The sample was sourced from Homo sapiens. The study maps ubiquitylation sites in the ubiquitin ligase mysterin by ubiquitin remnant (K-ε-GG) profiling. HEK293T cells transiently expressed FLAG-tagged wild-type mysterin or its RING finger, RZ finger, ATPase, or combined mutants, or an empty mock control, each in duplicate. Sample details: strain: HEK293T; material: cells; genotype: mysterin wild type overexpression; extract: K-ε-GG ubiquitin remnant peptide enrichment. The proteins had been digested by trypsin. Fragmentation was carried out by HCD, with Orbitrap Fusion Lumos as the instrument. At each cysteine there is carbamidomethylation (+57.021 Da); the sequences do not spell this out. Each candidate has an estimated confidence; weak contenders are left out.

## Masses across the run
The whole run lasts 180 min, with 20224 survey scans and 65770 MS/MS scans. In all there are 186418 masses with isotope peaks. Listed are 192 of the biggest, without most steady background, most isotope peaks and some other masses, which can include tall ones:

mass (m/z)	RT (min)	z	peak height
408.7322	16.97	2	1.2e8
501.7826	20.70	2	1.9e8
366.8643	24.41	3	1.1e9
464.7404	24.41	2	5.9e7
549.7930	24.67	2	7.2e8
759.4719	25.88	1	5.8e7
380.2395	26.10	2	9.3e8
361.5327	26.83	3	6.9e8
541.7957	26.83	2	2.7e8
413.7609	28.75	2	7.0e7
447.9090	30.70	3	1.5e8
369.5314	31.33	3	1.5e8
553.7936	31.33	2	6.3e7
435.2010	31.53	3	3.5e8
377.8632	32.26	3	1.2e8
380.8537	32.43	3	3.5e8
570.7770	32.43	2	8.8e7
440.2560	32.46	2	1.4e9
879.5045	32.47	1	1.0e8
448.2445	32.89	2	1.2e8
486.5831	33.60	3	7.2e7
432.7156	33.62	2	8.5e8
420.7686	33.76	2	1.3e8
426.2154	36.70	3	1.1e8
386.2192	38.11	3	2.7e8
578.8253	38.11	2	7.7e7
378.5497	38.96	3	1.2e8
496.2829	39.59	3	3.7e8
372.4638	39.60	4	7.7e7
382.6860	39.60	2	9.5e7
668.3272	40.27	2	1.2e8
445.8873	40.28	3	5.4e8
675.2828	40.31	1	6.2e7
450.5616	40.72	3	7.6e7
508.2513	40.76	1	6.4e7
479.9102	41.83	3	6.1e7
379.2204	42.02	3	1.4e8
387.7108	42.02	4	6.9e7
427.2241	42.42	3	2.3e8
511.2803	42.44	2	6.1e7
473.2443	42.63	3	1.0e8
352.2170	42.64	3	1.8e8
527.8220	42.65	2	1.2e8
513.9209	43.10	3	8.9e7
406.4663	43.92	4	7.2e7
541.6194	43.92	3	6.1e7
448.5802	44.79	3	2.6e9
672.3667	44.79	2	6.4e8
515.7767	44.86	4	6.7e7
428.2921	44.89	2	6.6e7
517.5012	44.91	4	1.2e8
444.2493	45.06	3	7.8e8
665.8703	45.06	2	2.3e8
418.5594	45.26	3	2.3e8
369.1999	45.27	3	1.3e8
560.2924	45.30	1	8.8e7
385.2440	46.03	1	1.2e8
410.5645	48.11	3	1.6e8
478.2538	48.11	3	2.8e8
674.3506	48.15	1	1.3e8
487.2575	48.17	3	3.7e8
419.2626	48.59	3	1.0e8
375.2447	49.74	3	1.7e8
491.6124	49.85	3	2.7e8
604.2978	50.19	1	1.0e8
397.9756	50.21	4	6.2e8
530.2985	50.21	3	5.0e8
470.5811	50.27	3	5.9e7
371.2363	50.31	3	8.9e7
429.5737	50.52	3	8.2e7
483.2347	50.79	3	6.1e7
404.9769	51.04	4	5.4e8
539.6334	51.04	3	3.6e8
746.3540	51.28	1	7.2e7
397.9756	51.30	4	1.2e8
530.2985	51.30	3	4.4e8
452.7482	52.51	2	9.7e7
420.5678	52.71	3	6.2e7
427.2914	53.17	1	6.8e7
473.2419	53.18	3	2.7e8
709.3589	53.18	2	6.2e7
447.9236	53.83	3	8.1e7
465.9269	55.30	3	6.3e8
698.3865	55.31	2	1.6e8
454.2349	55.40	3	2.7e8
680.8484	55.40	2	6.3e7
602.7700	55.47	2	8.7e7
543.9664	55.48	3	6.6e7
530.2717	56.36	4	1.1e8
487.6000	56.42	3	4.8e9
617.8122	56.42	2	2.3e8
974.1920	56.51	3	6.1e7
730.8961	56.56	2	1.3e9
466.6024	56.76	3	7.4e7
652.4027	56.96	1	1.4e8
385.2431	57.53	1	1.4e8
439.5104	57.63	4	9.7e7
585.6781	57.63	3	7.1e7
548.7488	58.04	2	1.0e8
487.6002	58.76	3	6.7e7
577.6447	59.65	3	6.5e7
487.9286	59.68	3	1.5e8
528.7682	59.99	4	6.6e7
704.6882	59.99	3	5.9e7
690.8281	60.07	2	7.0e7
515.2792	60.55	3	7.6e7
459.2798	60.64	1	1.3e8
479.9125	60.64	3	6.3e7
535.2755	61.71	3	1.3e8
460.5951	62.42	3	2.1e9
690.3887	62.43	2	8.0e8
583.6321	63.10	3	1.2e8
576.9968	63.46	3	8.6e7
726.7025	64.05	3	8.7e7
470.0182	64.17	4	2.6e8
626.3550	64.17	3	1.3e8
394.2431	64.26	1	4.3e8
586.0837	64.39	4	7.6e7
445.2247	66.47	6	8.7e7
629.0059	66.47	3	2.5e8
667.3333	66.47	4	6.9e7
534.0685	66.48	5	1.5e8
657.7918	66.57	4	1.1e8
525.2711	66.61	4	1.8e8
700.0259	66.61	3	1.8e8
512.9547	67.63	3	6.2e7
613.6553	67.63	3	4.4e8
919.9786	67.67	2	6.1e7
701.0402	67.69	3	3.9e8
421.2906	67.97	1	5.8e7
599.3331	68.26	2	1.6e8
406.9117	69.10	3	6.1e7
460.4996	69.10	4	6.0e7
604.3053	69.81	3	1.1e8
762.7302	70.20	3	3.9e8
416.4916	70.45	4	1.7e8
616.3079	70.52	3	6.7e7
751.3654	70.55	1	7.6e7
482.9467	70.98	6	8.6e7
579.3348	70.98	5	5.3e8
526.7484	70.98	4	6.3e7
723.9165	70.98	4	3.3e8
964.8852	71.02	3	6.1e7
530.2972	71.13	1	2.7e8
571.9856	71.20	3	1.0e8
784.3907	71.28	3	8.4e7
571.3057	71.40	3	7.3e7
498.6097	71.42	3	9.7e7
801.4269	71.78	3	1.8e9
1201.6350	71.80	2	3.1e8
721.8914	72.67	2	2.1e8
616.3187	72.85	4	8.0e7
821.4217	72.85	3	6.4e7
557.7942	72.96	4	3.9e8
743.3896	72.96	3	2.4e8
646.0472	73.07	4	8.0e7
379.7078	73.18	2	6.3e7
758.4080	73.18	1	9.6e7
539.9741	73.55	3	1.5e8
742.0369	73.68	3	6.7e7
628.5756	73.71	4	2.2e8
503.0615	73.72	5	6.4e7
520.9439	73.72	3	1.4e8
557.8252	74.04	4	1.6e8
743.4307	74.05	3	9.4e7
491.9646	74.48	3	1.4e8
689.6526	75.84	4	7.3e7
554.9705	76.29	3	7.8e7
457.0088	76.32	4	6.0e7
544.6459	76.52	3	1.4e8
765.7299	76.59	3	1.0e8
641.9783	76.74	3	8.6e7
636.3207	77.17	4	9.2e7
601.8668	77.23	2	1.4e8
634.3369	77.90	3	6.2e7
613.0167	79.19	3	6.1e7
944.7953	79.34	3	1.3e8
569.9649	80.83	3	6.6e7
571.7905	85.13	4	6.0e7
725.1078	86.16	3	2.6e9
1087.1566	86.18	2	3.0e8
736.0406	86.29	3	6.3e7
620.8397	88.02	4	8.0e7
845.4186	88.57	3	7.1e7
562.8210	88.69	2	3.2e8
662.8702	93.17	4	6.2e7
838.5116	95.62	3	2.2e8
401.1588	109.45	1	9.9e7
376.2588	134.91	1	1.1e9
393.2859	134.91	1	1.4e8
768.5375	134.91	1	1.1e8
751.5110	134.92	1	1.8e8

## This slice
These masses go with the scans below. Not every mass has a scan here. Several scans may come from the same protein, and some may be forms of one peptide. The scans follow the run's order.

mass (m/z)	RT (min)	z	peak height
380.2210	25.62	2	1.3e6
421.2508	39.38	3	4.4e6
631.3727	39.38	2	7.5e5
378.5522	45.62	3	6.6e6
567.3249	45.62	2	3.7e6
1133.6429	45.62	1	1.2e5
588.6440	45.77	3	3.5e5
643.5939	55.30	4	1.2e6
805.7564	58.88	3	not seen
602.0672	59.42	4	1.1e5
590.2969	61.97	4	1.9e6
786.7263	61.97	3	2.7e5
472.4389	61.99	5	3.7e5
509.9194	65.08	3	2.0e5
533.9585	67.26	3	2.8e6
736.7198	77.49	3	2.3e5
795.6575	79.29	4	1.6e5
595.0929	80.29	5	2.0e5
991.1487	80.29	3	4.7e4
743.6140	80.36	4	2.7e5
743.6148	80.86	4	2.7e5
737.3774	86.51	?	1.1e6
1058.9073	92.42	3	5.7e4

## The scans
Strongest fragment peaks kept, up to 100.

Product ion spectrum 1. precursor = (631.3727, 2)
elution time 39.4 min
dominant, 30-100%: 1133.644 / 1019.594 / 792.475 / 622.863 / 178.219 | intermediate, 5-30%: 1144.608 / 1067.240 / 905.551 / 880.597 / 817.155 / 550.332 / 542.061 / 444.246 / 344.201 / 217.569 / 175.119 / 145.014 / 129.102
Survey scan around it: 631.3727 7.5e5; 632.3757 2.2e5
Assigned peaks: {"y1 +R": 175.12, "y4 +LYV": 550.33, "y5 +K[GG]": 792.48, "y6 +I": 905.55, "y7 +N": 1019.59, "y8 +N": 1133.64, "prec-NH3++": 622.86}
Possible peptides:
#1 KNNIK[GG]LYVR: very strong, 99%
Protein: Heat shock protein HSP 90-beta (HSP90AB1, P08238) (or a close relative)

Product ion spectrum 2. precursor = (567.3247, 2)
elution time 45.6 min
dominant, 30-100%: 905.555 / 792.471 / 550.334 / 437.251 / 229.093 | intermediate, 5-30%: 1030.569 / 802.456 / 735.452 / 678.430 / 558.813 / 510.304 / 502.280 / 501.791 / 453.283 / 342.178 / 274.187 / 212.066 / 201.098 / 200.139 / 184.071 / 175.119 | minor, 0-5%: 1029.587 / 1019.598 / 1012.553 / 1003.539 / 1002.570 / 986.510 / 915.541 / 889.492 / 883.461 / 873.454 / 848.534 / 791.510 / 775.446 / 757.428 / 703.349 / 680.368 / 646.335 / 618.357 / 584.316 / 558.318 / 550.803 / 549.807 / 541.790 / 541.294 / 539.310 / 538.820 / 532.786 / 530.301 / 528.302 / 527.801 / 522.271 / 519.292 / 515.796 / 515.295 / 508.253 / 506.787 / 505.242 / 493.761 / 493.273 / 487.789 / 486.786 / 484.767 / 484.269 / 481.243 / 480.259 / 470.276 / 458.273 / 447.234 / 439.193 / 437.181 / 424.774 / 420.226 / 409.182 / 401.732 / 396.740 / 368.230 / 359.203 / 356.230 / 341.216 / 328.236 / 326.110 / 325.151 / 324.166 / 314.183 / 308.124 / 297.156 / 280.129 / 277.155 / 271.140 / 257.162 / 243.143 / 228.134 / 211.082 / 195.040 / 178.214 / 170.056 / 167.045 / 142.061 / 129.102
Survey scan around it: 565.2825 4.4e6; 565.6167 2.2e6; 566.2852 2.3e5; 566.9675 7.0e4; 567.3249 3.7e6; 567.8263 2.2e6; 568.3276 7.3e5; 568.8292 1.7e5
Relative to scan 1, this peptide measures about 128.10 Da lighter. Shared peaks include that scan's y1, y4, y5, y6 and y7.
Assigned peaks: {"y1 +R": 175.12, "y2 +V": 274.19, "y3 +Y": 437.25, "y4 +L": 550.33, "y5 +K[GG]": 792.47, "y5++": 396.74, "y6 +I": 905.56, "y6++": 453.28, "y7 +N": 1019.60, "y7++": 510.30, "b2 +NN": 229.09, "b3 +I": 342.18, "b4 +K[GG]": 584.32, "y2-NH3": 257.16, "y3-NH3": 420.23, "y5-NH3": 775.45, "y7-NH3": 1002.57, "y7-NH3++": 501.79, "b2-H2O": 211.08, "b2-NH3": 212.07, "b3-H2O": 324.17, "b3-NH3": 325.15, "b5-NH3": 680.37, "a2": 201.10, "a3": 314.18, "prec-H2O++": 558.32, "prec-NH3++": 558.81, "int(NI-CO)": 200.14, "int(NI)": 228.13, "int(LY)": 277.16, "int(IK[GG]-CO)": 328.24, "int(IK[GG])": 356.23, "int(NIK[GG])": 470.28, "int(K[GG]LY)": 519.29, "int(K[GG]LYV)": 618.36}
Possible peptides:
#1 NNIK[GG]LYVR: very strong, 99%
Protein: Heat shock protein HSP 90-beta (HSP90AB1, P08238) (or a close relative)

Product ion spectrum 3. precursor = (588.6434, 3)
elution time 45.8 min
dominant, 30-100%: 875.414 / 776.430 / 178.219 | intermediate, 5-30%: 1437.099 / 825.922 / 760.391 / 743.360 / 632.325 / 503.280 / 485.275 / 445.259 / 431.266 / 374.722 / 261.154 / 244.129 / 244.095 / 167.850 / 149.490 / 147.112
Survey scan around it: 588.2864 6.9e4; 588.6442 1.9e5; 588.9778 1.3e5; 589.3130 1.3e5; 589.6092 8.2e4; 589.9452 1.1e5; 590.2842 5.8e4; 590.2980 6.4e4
Assigned peaks: {"y1 +K": 147.11, "y2 +N": 261.15, "y4 +EL": 503.28, "y5 +E": 632.33, "y6 +Q": 760.39, "y7 +D": 875.41, "y12++": 825.92, "b5": 776.43, "b6++ +I": 445.26, "y2-NH3": 244.13, "y4-H2O": 485.28, "y6-NH3": 743.36, "int(DQ)": 244.10}
Possible peptides:
#1 IKEK[GG]YIDQEELNK: moderate, 65%
#2 IK[GG]EKYIDQEELNK: very weak, 35%
Too few site-determining ions to place the modification firmly.
Protein: Heat shock protein HSP 90-beta (HSP90AB1, P08238) (or a close relative)

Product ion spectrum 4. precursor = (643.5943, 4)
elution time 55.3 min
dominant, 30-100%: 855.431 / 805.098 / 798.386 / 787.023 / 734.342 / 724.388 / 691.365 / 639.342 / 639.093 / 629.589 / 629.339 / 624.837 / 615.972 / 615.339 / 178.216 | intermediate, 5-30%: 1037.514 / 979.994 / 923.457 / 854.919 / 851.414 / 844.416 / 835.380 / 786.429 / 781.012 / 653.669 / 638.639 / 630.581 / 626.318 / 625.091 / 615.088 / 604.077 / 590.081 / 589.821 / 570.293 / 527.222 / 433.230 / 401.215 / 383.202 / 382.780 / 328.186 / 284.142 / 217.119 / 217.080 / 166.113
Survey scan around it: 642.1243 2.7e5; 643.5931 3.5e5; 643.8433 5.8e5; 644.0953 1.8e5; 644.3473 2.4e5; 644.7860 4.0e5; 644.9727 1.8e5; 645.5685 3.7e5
Assigned peaks: {"y2++ +RR": 166.11, "y6++": 433.23, "y11++": 734.34, "y12++ +K": 798.39, "y13++ +L": 854.92, "y13+++": 570.29, "y14++ +H": 923.46, "y14+++": 615.97, "y15++ +L": 979.99, "y15+++": 653.67, "y16+++ +I": 691.37, "y17+++ +V": 724.39, "y18+++ +K[GG]": 805.10, "y18++++": 604.08, "y19++++ +T": 629.34, "b3 +GTK[GG]": 401.22, "b3-H2O": 383.20, "prec-H2O++++": 639.09, "prec-NH3++++": 639.34, "y19++++ isotope": 629.59}
Possible peptides:
#1 GTK[GG]VILHLKEDQTEYLEERR: very strong, 99%
Protein: Heat shock protein HSP 90-beta (HSP90AB1, P08238) (or a close relative)

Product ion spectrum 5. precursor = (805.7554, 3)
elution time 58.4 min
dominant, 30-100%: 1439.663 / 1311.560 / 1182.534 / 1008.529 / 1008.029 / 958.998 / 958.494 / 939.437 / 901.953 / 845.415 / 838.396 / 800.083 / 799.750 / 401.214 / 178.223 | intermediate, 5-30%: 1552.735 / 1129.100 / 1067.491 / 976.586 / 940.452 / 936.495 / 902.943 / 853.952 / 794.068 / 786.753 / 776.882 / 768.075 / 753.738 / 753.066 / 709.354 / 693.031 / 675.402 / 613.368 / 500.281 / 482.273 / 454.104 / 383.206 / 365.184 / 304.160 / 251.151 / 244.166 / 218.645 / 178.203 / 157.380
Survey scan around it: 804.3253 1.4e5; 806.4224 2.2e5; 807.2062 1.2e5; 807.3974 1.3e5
Compared with scan 4, this peptide measures about 156.10 Da lighter. Shared peaks include that scan's b3. Shifted by that mass, divided by the ion's charge: that scan's y13++ to 776.88 (y12++ here), y14++ to 845.42 (y13++ here), y15++ to 901.95 (y14++ here), y18+++ to 753.07 (y17+++ here).
Assigned peaks: {"y2 +ER": 304.16, "y5 +YLE": 709.35, "y6 +E": 838.40, "y7 +T": 939.44, "y8 +Q": 1067.49, "y9 +D": 1182.53, "y10 +E": 1311.56, "y11 +K": 1439.66, "y12 +L": 1552.74, "y12++": 776.88, "y13++ +H": 845.42, "y14++ +L": 901.95, "y15++ +I": 958.49, "y16++ +V": 1008.03, "y17++ +K[GG]": 1129.10, "y17+++": 753.07, "y18+++ +T": 786.75, "b3 +GTK[GG]": 401.21, "b4 +V": 500.28, "b5 +I": 613.37, "b8 +LHL": 976.59, "b14++": 853.95, "b3-H2O": 383.21, "b4-H2O": 482.27, "prec-H2O+++": 799.75, "prec-NH3+++": 800.08, "int(LH)": 251.15, "y15++ isotope": 959.00, "y16++ isotope": 1008.53}
Possible peptides:
#1 GTK[GG]VILHLKEDQTEYLEER: very strong, 99%
Protein: Heat shock protein HSP 90-beta (HSP90AB1, P08238) (or a close relative)

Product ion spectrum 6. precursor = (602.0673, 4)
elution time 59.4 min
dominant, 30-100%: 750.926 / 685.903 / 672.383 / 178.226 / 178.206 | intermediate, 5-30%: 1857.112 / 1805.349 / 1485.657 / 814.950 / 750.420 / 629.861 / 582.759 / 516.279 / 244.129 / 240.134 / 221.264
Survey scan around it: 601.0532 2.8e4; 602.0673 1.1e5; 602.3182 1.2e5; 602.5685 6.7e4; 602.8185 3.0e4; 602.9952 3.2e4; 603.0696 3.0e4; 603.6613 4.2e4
Assigned peaks: {"y5": 672.38, "y10++": 685.90, "y11++ +E": 750.42, "y12++ +E": 814.95, "b2-H2O": 240.13, "b4-H2O": 516.28, "y11++ isotope": 750.93}
Possible peptides:
#1 EKYIDQEELNKTK[GG]PIWTR: very weak, 35%
#2 EKYIDQEELNK[GG]TKPIWTR: very weak, 25%
Too few site-determining ions to place the modification firmly.
Protein: Heat shock protein HSP 90-beta (HSP90AB1, P08238) (or a close relative), if the peptide is right

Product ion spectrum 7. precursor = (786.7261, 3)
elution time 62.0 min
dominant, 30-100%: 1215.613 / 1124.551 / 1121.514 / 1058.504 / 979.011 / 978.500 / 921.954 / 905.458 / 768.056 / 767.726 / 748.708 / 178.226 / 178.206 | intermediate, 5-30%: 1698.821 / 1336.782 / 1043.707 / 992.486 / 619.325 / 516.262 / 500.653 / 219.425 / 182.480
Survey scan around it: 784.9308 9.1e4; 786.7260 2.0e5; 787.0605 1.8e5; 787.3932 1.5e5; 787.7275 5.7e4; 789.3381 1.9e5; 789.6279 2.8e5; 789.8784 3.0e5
Assigned peaks: {"y9": 1124.55, "y10++ +L": 619.33, "y15++": 921.95, "y16++ +L": 978.50, "y17++ +C": 1058.50, "b3 +K[GG]CL": 516.26, "b6 +ELF": 905.46, "b7 +S": 992.49, "b8 +E": 1121.51}
Possible peptides:
#1 K[GG]CLELFSELAEDKENYKK: strong, 90%
Protein: Heat shock protein HSP 90-beta (HSP90AB1, P08238)

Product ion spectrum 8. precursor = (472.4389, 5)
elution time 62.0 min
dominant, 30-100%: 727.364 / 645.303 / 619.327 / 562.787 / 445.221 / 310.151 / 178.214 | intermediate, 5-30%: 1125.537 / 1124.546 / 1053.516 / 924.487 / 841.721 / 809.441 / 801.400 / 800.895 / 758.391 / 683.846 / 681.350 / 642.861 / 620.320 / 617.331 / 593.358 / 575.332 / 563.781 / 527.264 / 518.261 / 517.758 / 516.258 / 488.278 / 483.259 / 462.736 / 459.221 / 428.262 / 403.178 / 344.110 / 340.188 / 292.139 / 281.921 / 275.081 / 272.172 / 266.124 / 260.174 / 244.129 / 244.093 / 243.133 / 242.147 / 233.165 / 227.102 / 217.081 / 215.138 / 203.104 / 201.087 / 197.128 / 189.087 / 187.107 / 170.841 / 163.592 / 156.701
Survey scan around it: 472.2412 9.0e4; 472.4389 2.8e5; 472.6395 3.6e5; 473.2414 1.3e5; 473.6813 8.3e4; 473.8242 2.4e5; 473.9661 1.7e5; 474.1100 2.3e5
Same neutral mass as scan 7, in a different charge state and at about the same time. Shared peaks include that scan's b3, y9 and y10++.
Assigned peaks: {"y5": 681.35, "y6 +K": 809.44, "y7 +D": 924.49, "y7++": 462.74, "y8 +E": 1053.52, "y8++": 527.26, "y9 +A": 1124.55, "y9++": 562.79, "y10++ +L": 619.33, "y11++ +E": 683.85, "y12++ +S": 727.36, "y13++ +F": 800.90, "b2 +K[GG]C": 403.18, "b3 +L": 516.26, "b4 +E": 645.30, "b5 +L": 758.39, "y8-H2O++": 518.26, "y13++ isotope": 801.40}
Possible peptides:
#1 K[GG]CLELFSELAEDKENYKK: very strong, 99%
Protein: Heat shock protein HSP 90-beta (HSP90AB1, P08238)

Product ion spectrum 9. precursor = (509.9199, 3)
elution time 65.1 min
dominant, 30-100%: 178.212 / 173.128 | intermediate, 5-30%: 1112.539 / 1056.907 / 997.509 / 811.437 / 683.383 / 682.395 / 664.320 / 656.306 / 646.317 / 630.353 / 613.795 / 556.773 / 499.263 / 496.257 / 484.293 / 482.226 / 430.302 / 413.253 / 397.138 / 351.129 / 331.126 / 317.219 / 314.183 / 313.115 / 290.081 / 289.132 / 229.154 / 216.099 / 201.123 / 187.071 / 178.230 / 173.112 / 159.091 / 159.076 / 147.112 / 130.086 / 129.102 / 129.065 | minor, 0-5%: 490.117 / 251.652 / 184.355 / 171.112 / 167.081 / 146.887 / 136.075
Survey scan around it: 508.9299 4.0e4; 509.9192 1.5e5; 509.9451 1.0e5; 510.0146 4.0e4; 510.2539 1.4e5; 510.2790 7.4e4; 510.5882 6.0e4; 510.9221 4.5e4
Assigned peaks: {"y1 +K": 147.11, "y3 +AV": 317.22, "y4 +L": 430.30, "y6 +DH": 682.40, "y7 +E": 811.44, "y8 +W": 997.51, "y8++": 499.26, "y9 +D": 1112.54, "y9++": 556.77, "y10++ +N": 613.80, "y11++ +T": 664.32, "b2 +SL": 201.12, "y1-H2O": 129.10, "y1-NH3": 130.09, "y2-NH3": 229.15, "a2": 173.13, "int(AV)": 171.11, "int(TN)": 216.10, "int(TND-H2O)": 313.12, "int(TND)": 331.13, "immonium W": 159.09}
Possible peptides:
#1 SLTNDWEDHLAVK: very strong, 99%
Protein: Heat shock protein HSP 90-beta (HSP90AB1, P08238) (or a close relative)

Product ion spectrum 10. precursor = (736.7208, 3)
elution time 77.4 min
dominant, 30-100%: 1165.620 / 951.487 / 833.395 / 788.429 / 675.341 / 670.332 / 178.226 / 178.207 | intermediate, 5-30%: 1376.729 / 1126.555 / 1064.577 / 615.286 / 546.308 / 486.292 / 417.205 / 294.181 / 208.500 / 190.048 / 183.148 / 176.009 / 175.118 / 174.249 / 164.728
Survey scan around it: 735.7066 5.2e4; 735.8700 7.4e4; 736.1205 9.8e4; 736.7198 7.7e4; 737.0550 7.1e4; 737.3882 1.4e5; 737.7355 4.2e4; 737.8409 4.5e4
Assigned peaks: {"y1 +R": 175.12, "y3 +K[GG]E": 546.31, "y4 +E": 675.34, "y5 +L": 788.43, "y6 +Y": 951.49, "y7 +L": 1064.58, "y8 +T": 1165.62, "b6": 670.33, "b7 +Y": 833.40, "b7++": 417.21, "b10-H2O": 1126.56}
Possible peptides:
#1 HSQFIGYPITLYLEK[GG]ER: weak, 50%
#2 HSQFLGYPITLYLEK[GG]ER: weak, 50%
These differ only by I and L, which have the same mass.
Protein: Heat shock protein HSP 90-beta (HSP90AB1, P08238) (or a close relative)

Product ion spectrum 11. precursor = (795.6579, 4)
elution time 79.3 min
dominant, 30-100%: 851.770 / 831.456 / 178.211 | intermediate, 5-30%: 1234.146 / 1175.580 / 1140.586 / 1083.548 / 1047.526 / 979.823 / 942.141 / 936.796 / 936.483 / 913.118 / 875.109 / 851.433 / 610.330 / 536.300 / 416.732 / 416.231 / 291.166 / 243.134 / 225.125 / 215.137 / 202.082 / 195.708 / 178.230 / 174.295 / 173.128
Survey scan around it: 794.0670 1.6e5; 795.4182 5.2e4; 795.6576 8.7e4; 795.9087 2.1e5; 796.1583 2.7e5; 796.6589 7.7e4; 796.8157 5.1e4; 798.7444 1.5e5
Assigned peaks: {"y3 +SGK": 291.17, "y8": 831.46, "y8++": 416.23, "y10 +TD": 1047.53, "y18++": 1083.55, "y22+++": 851.43, "y23+++ +A": 875.11, "y24+++ +N": 913.12, "y25+++ +S": 942.14, "y26+++ +I": 979.82, "b2 +EL": 243.13, "b2-H2O": 225.13, "b6-H2O": 610.33, "a2": 215.14, "int(SN)": 202.08, "y22+++ isotope": 851.77}
Possible peptides:
#1 ELISNASDALDK[GG]IRYESLTDPSKLDSGK: strong, 90%
Protein: Heat shock protein HSP 90-beta (HSP90AB1, P08238) (or a close relative)

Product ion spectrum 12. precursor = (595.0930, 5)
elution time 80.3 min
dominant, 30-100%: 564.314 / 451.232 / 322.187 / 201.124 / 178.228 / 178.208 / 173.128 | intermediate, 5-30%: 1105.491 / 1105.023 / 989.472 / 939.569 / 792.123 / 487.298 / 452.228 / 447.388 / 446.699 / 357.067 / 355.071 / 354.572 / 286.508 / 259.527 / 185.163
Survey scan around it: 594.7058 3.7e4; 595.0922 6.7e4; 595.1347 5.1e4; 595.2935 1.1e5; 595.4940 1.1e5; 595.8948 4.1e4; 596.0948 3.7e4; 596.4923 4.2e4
Assigned peaks: {"y2 +FR": 322.19, "y3 +E": 451.23, "y4 +L": 564.31, "b2 +SL": 201.12, "b16-NH3++": 989.47, "a2": 173.13}
Possible peptides:
#1 SLTNDWEDHLAVK[GG]HFSVEGQLEFR: weak, 60%
Protein: Heat shock protein HSP 90-beta (HSP90AB1, P08238) (or a close relative), if the peptide is right

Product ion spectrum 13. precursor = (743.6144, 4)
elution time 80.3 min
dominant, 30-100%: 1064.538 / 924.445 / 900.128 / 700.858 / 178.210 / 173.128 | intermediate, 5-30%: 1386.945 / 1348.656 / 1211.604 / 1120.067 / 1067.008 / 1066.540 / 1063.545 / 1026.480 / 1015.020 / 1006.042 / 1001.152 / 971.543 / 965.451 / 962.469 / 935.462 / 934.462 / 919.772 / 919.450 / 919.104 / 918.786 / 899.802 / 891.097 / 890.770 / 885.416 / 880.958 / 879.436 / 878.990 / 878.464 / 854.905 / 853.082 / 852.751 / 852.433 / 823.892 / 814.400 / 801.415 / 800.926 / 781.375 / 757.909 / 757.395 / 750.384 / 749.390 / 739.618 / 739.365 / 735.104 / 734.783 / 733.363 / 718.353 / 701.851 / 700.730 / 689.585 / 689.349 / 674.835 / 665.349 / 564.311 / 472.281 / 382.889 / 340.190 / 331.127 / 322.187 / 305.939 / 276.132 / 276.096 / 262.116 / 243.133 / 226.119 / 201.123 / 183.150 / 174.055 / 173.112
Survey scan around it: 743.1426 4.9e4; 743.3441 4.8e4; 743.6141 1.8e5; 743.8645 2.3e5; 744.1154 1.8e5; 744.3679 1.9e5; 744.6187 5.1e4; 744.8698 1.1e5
Assigned peaks: {"y2 +FR": 322.19, "y3++ +E": 226.12, "y4 +L": 564.31, "y6 +GQ": 749.39, "y9 +SVE": 1064.54, "y10 +F": 1211.60, "y11 +H": 1348.66, "y11++": 674.84, "y14++ +AVK[GG]": 880.96, "y16++ +HL": 1006.04, "y17++ +D": 1063.55, "y19+++ +WE": 814.40, "y20+++ +D": 852.75, "y21+++ +N": 890.77, "y22+++ +T": 924.45, "b2 +SL": 201.12, "a2": 173.13, "prec-NH3++++": 739.37, "int(TND)": 331.13, "prec-NH3++++ isotope": 739.62, "y20+++ isotope": 853.08, "y21+++ isotope": 891.10}
Possible peptides:
#1 SLTNDWEDHLAVK[GG]HFSVEGQLEFR: very strong, 99%
Protein: Heat shock protein HSP 90-beta (HSP90AB1, P08238) (or a close relative)

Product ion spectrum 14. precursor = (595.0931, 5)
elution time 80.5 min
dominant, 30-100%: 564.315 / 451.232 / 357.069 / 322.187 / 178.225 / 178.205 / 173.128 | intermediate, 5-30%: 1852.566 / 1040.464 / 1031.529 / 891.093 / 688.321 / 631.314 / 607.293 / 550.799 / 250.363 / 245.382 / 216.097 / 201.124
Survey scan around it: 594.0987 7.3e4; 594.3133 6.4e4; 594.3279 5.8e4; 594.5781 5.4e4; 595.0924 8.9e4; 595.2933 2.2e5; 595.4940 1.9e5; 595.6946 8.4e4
Same neutral mass as scan 13, in a different charge state and at about the same time. Recurring here: scan 13's b2, y2 and y4.
Assigned peaks: {"y2 +FR": 322.19, "y3 +E": 451.23, "y4 +L": 564.32, "b2 +SL": 201.12, "a2": 173.13, "int(TN)": 216.10}
Possible peptides:
#1 SLTNDWEDHLAVK[GG]HFSVEGQLEFR: weak, 60%
Protein: Heat shock protein HSP 90-beta (HSP90AB1, P08238) (or a close relative), if the peptide is right

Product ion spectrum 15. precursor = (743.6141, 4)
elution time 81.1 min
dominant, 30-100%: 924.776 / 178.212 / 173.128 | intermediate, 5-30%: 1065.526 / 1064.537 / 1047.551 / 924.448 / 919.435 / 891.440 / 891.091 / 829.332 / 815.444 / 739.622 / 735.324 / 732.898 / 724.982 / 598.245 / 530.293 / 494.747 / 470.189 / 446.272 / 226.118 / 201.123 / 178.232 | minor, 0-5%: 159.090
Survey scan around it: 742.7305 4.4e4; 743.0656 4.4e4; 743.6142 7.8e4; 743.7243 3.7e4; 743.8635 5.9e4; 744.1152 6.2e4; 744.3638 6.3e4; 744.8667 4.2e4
Same precursor as scan 13. The peaks in common include that scan's b2, y3++, y9 and y22+++.
Assigned peaks: {"y3++ +EFR": 226.12, "y9": 1064.54, "y22+++": 924.45, "b2 +SL": 201.12, "b7-NH3": 829.33, "a2": 173.13, "immonium W": 159.09}
Possible peptides:
#1 SLTNDWEDHLAVK[GG]HFSVEGQLEFR: weak, 60%
Protein: Heat shock protein HSP 90-beta (HSP90AB1, P08238) (or a close relative), if the peptide is right

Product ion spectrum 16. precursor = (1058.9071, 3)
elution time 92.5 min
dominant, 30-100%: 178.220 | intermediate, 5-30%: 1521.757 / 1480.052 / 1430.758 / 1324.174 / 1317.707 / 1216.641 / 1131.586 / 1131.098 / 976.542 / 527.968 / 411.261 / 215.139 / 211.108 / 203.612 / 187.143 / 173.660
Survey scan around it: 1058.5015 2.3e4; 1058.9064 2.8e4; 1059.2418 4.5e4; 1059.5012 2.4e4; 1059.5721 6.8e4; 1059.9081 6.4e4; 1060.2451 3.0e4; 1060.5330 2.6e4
Assigned peaks: -
Possible peptides: no confident match

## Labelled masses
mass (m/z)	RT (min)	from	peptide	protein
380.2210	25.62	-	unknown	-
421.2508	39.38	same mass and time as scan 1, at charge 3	KNNIK[GG]LYVR	HSP90AB1 (or a close relative)
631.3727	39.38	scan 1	KNNIK[GG]LYVR	HSP90AB1 (or a close relative)
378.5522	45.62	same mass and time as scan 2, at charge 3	NNIK[GG]LYVR	HSP90AB1 (or a close relative)
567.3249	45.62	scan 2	NNIK[GG]LYVR	HSP90AB1 (or a close relative)
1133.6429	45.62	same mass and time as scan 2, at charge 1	NNIK[GG]LYVR	HSP90AB1 (or a close relative)
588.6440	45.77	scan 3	IKEK[GG]YIDQEELNK (site uncertain)	HSP90AB1 (or a close relative)
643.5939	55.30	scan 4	GTK[GG]VILHLKEDQTEYLEERR	HSP90AB1 (or a close relative)
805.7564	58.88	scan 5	GTK[GG]VILHLKEDQTEYLEER	HSP90AB1 (or a close relative)
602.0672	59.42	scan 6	EKYIDQEELNKTK[GG]PIWTR (only a guess)	HSP90AB1 (or a close relative), if the peptide is right
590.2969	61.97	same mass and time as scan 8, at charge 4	K[GG]CLELFSELAEDKENYKK	HSP90AB1
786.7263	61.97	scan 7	K[GG]CLELFSELAEDKENYKK	HSP90AB1
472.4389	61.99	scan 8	K[GG]CLELFSELAEDKENYKK	HSP90AB1
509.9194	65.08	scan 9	SLTNDWEDHLAVK	HSP90AB1 (or a close relative)
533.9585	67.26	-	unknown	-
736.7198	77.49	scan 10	HSQFIGYPITLYLEK[GG]ER (I or L uncertain)	HSP90AB1 (or a close relative)
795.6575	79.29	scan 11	ELISNASDALDK[GG]IRYESLTDPSKLDSGK	HSP90AB1 (or a close relative)
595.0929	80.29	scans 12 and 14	SLTNDWEDHLAVK[GG]HFSVEGQLEFR (uncertain)	HSP90AB1 (or a close relative), if the peptide is right
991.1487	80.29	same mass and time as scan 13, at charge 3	SLTNDWEDHLAVK[GG]HFSVEGQLEFR	HSP90AB1 (or a close relative)
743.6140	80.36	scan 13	SLTNDWEDHLAVK[GG]HFSVEGQLEFR	HSP90AB1 (or a close relative)
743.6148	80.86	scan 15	SLTNDWEDHLAVK[GG]HFSVEGQLEFR (uncertain)	HSP90AB1 (or a close relative), if the peptide is right
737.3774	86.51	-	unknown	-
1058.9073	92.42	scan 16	unknown	-

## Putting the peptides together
- Scans 1, 2, 3, 4, 5, 7, 8, 9, 10, 11 and 13: 10 peptides of Heat shock protein HSP 90-beta (HSP90AB1, P08238). These scans cover residues 42-69, 178-197, 205-221, 272-284, 307-330, 350-358 and 411-428 of its 724 residues. 9 of the peptides could also come from a close relative. Scans 6, 12, 14 and 15 may belong here too.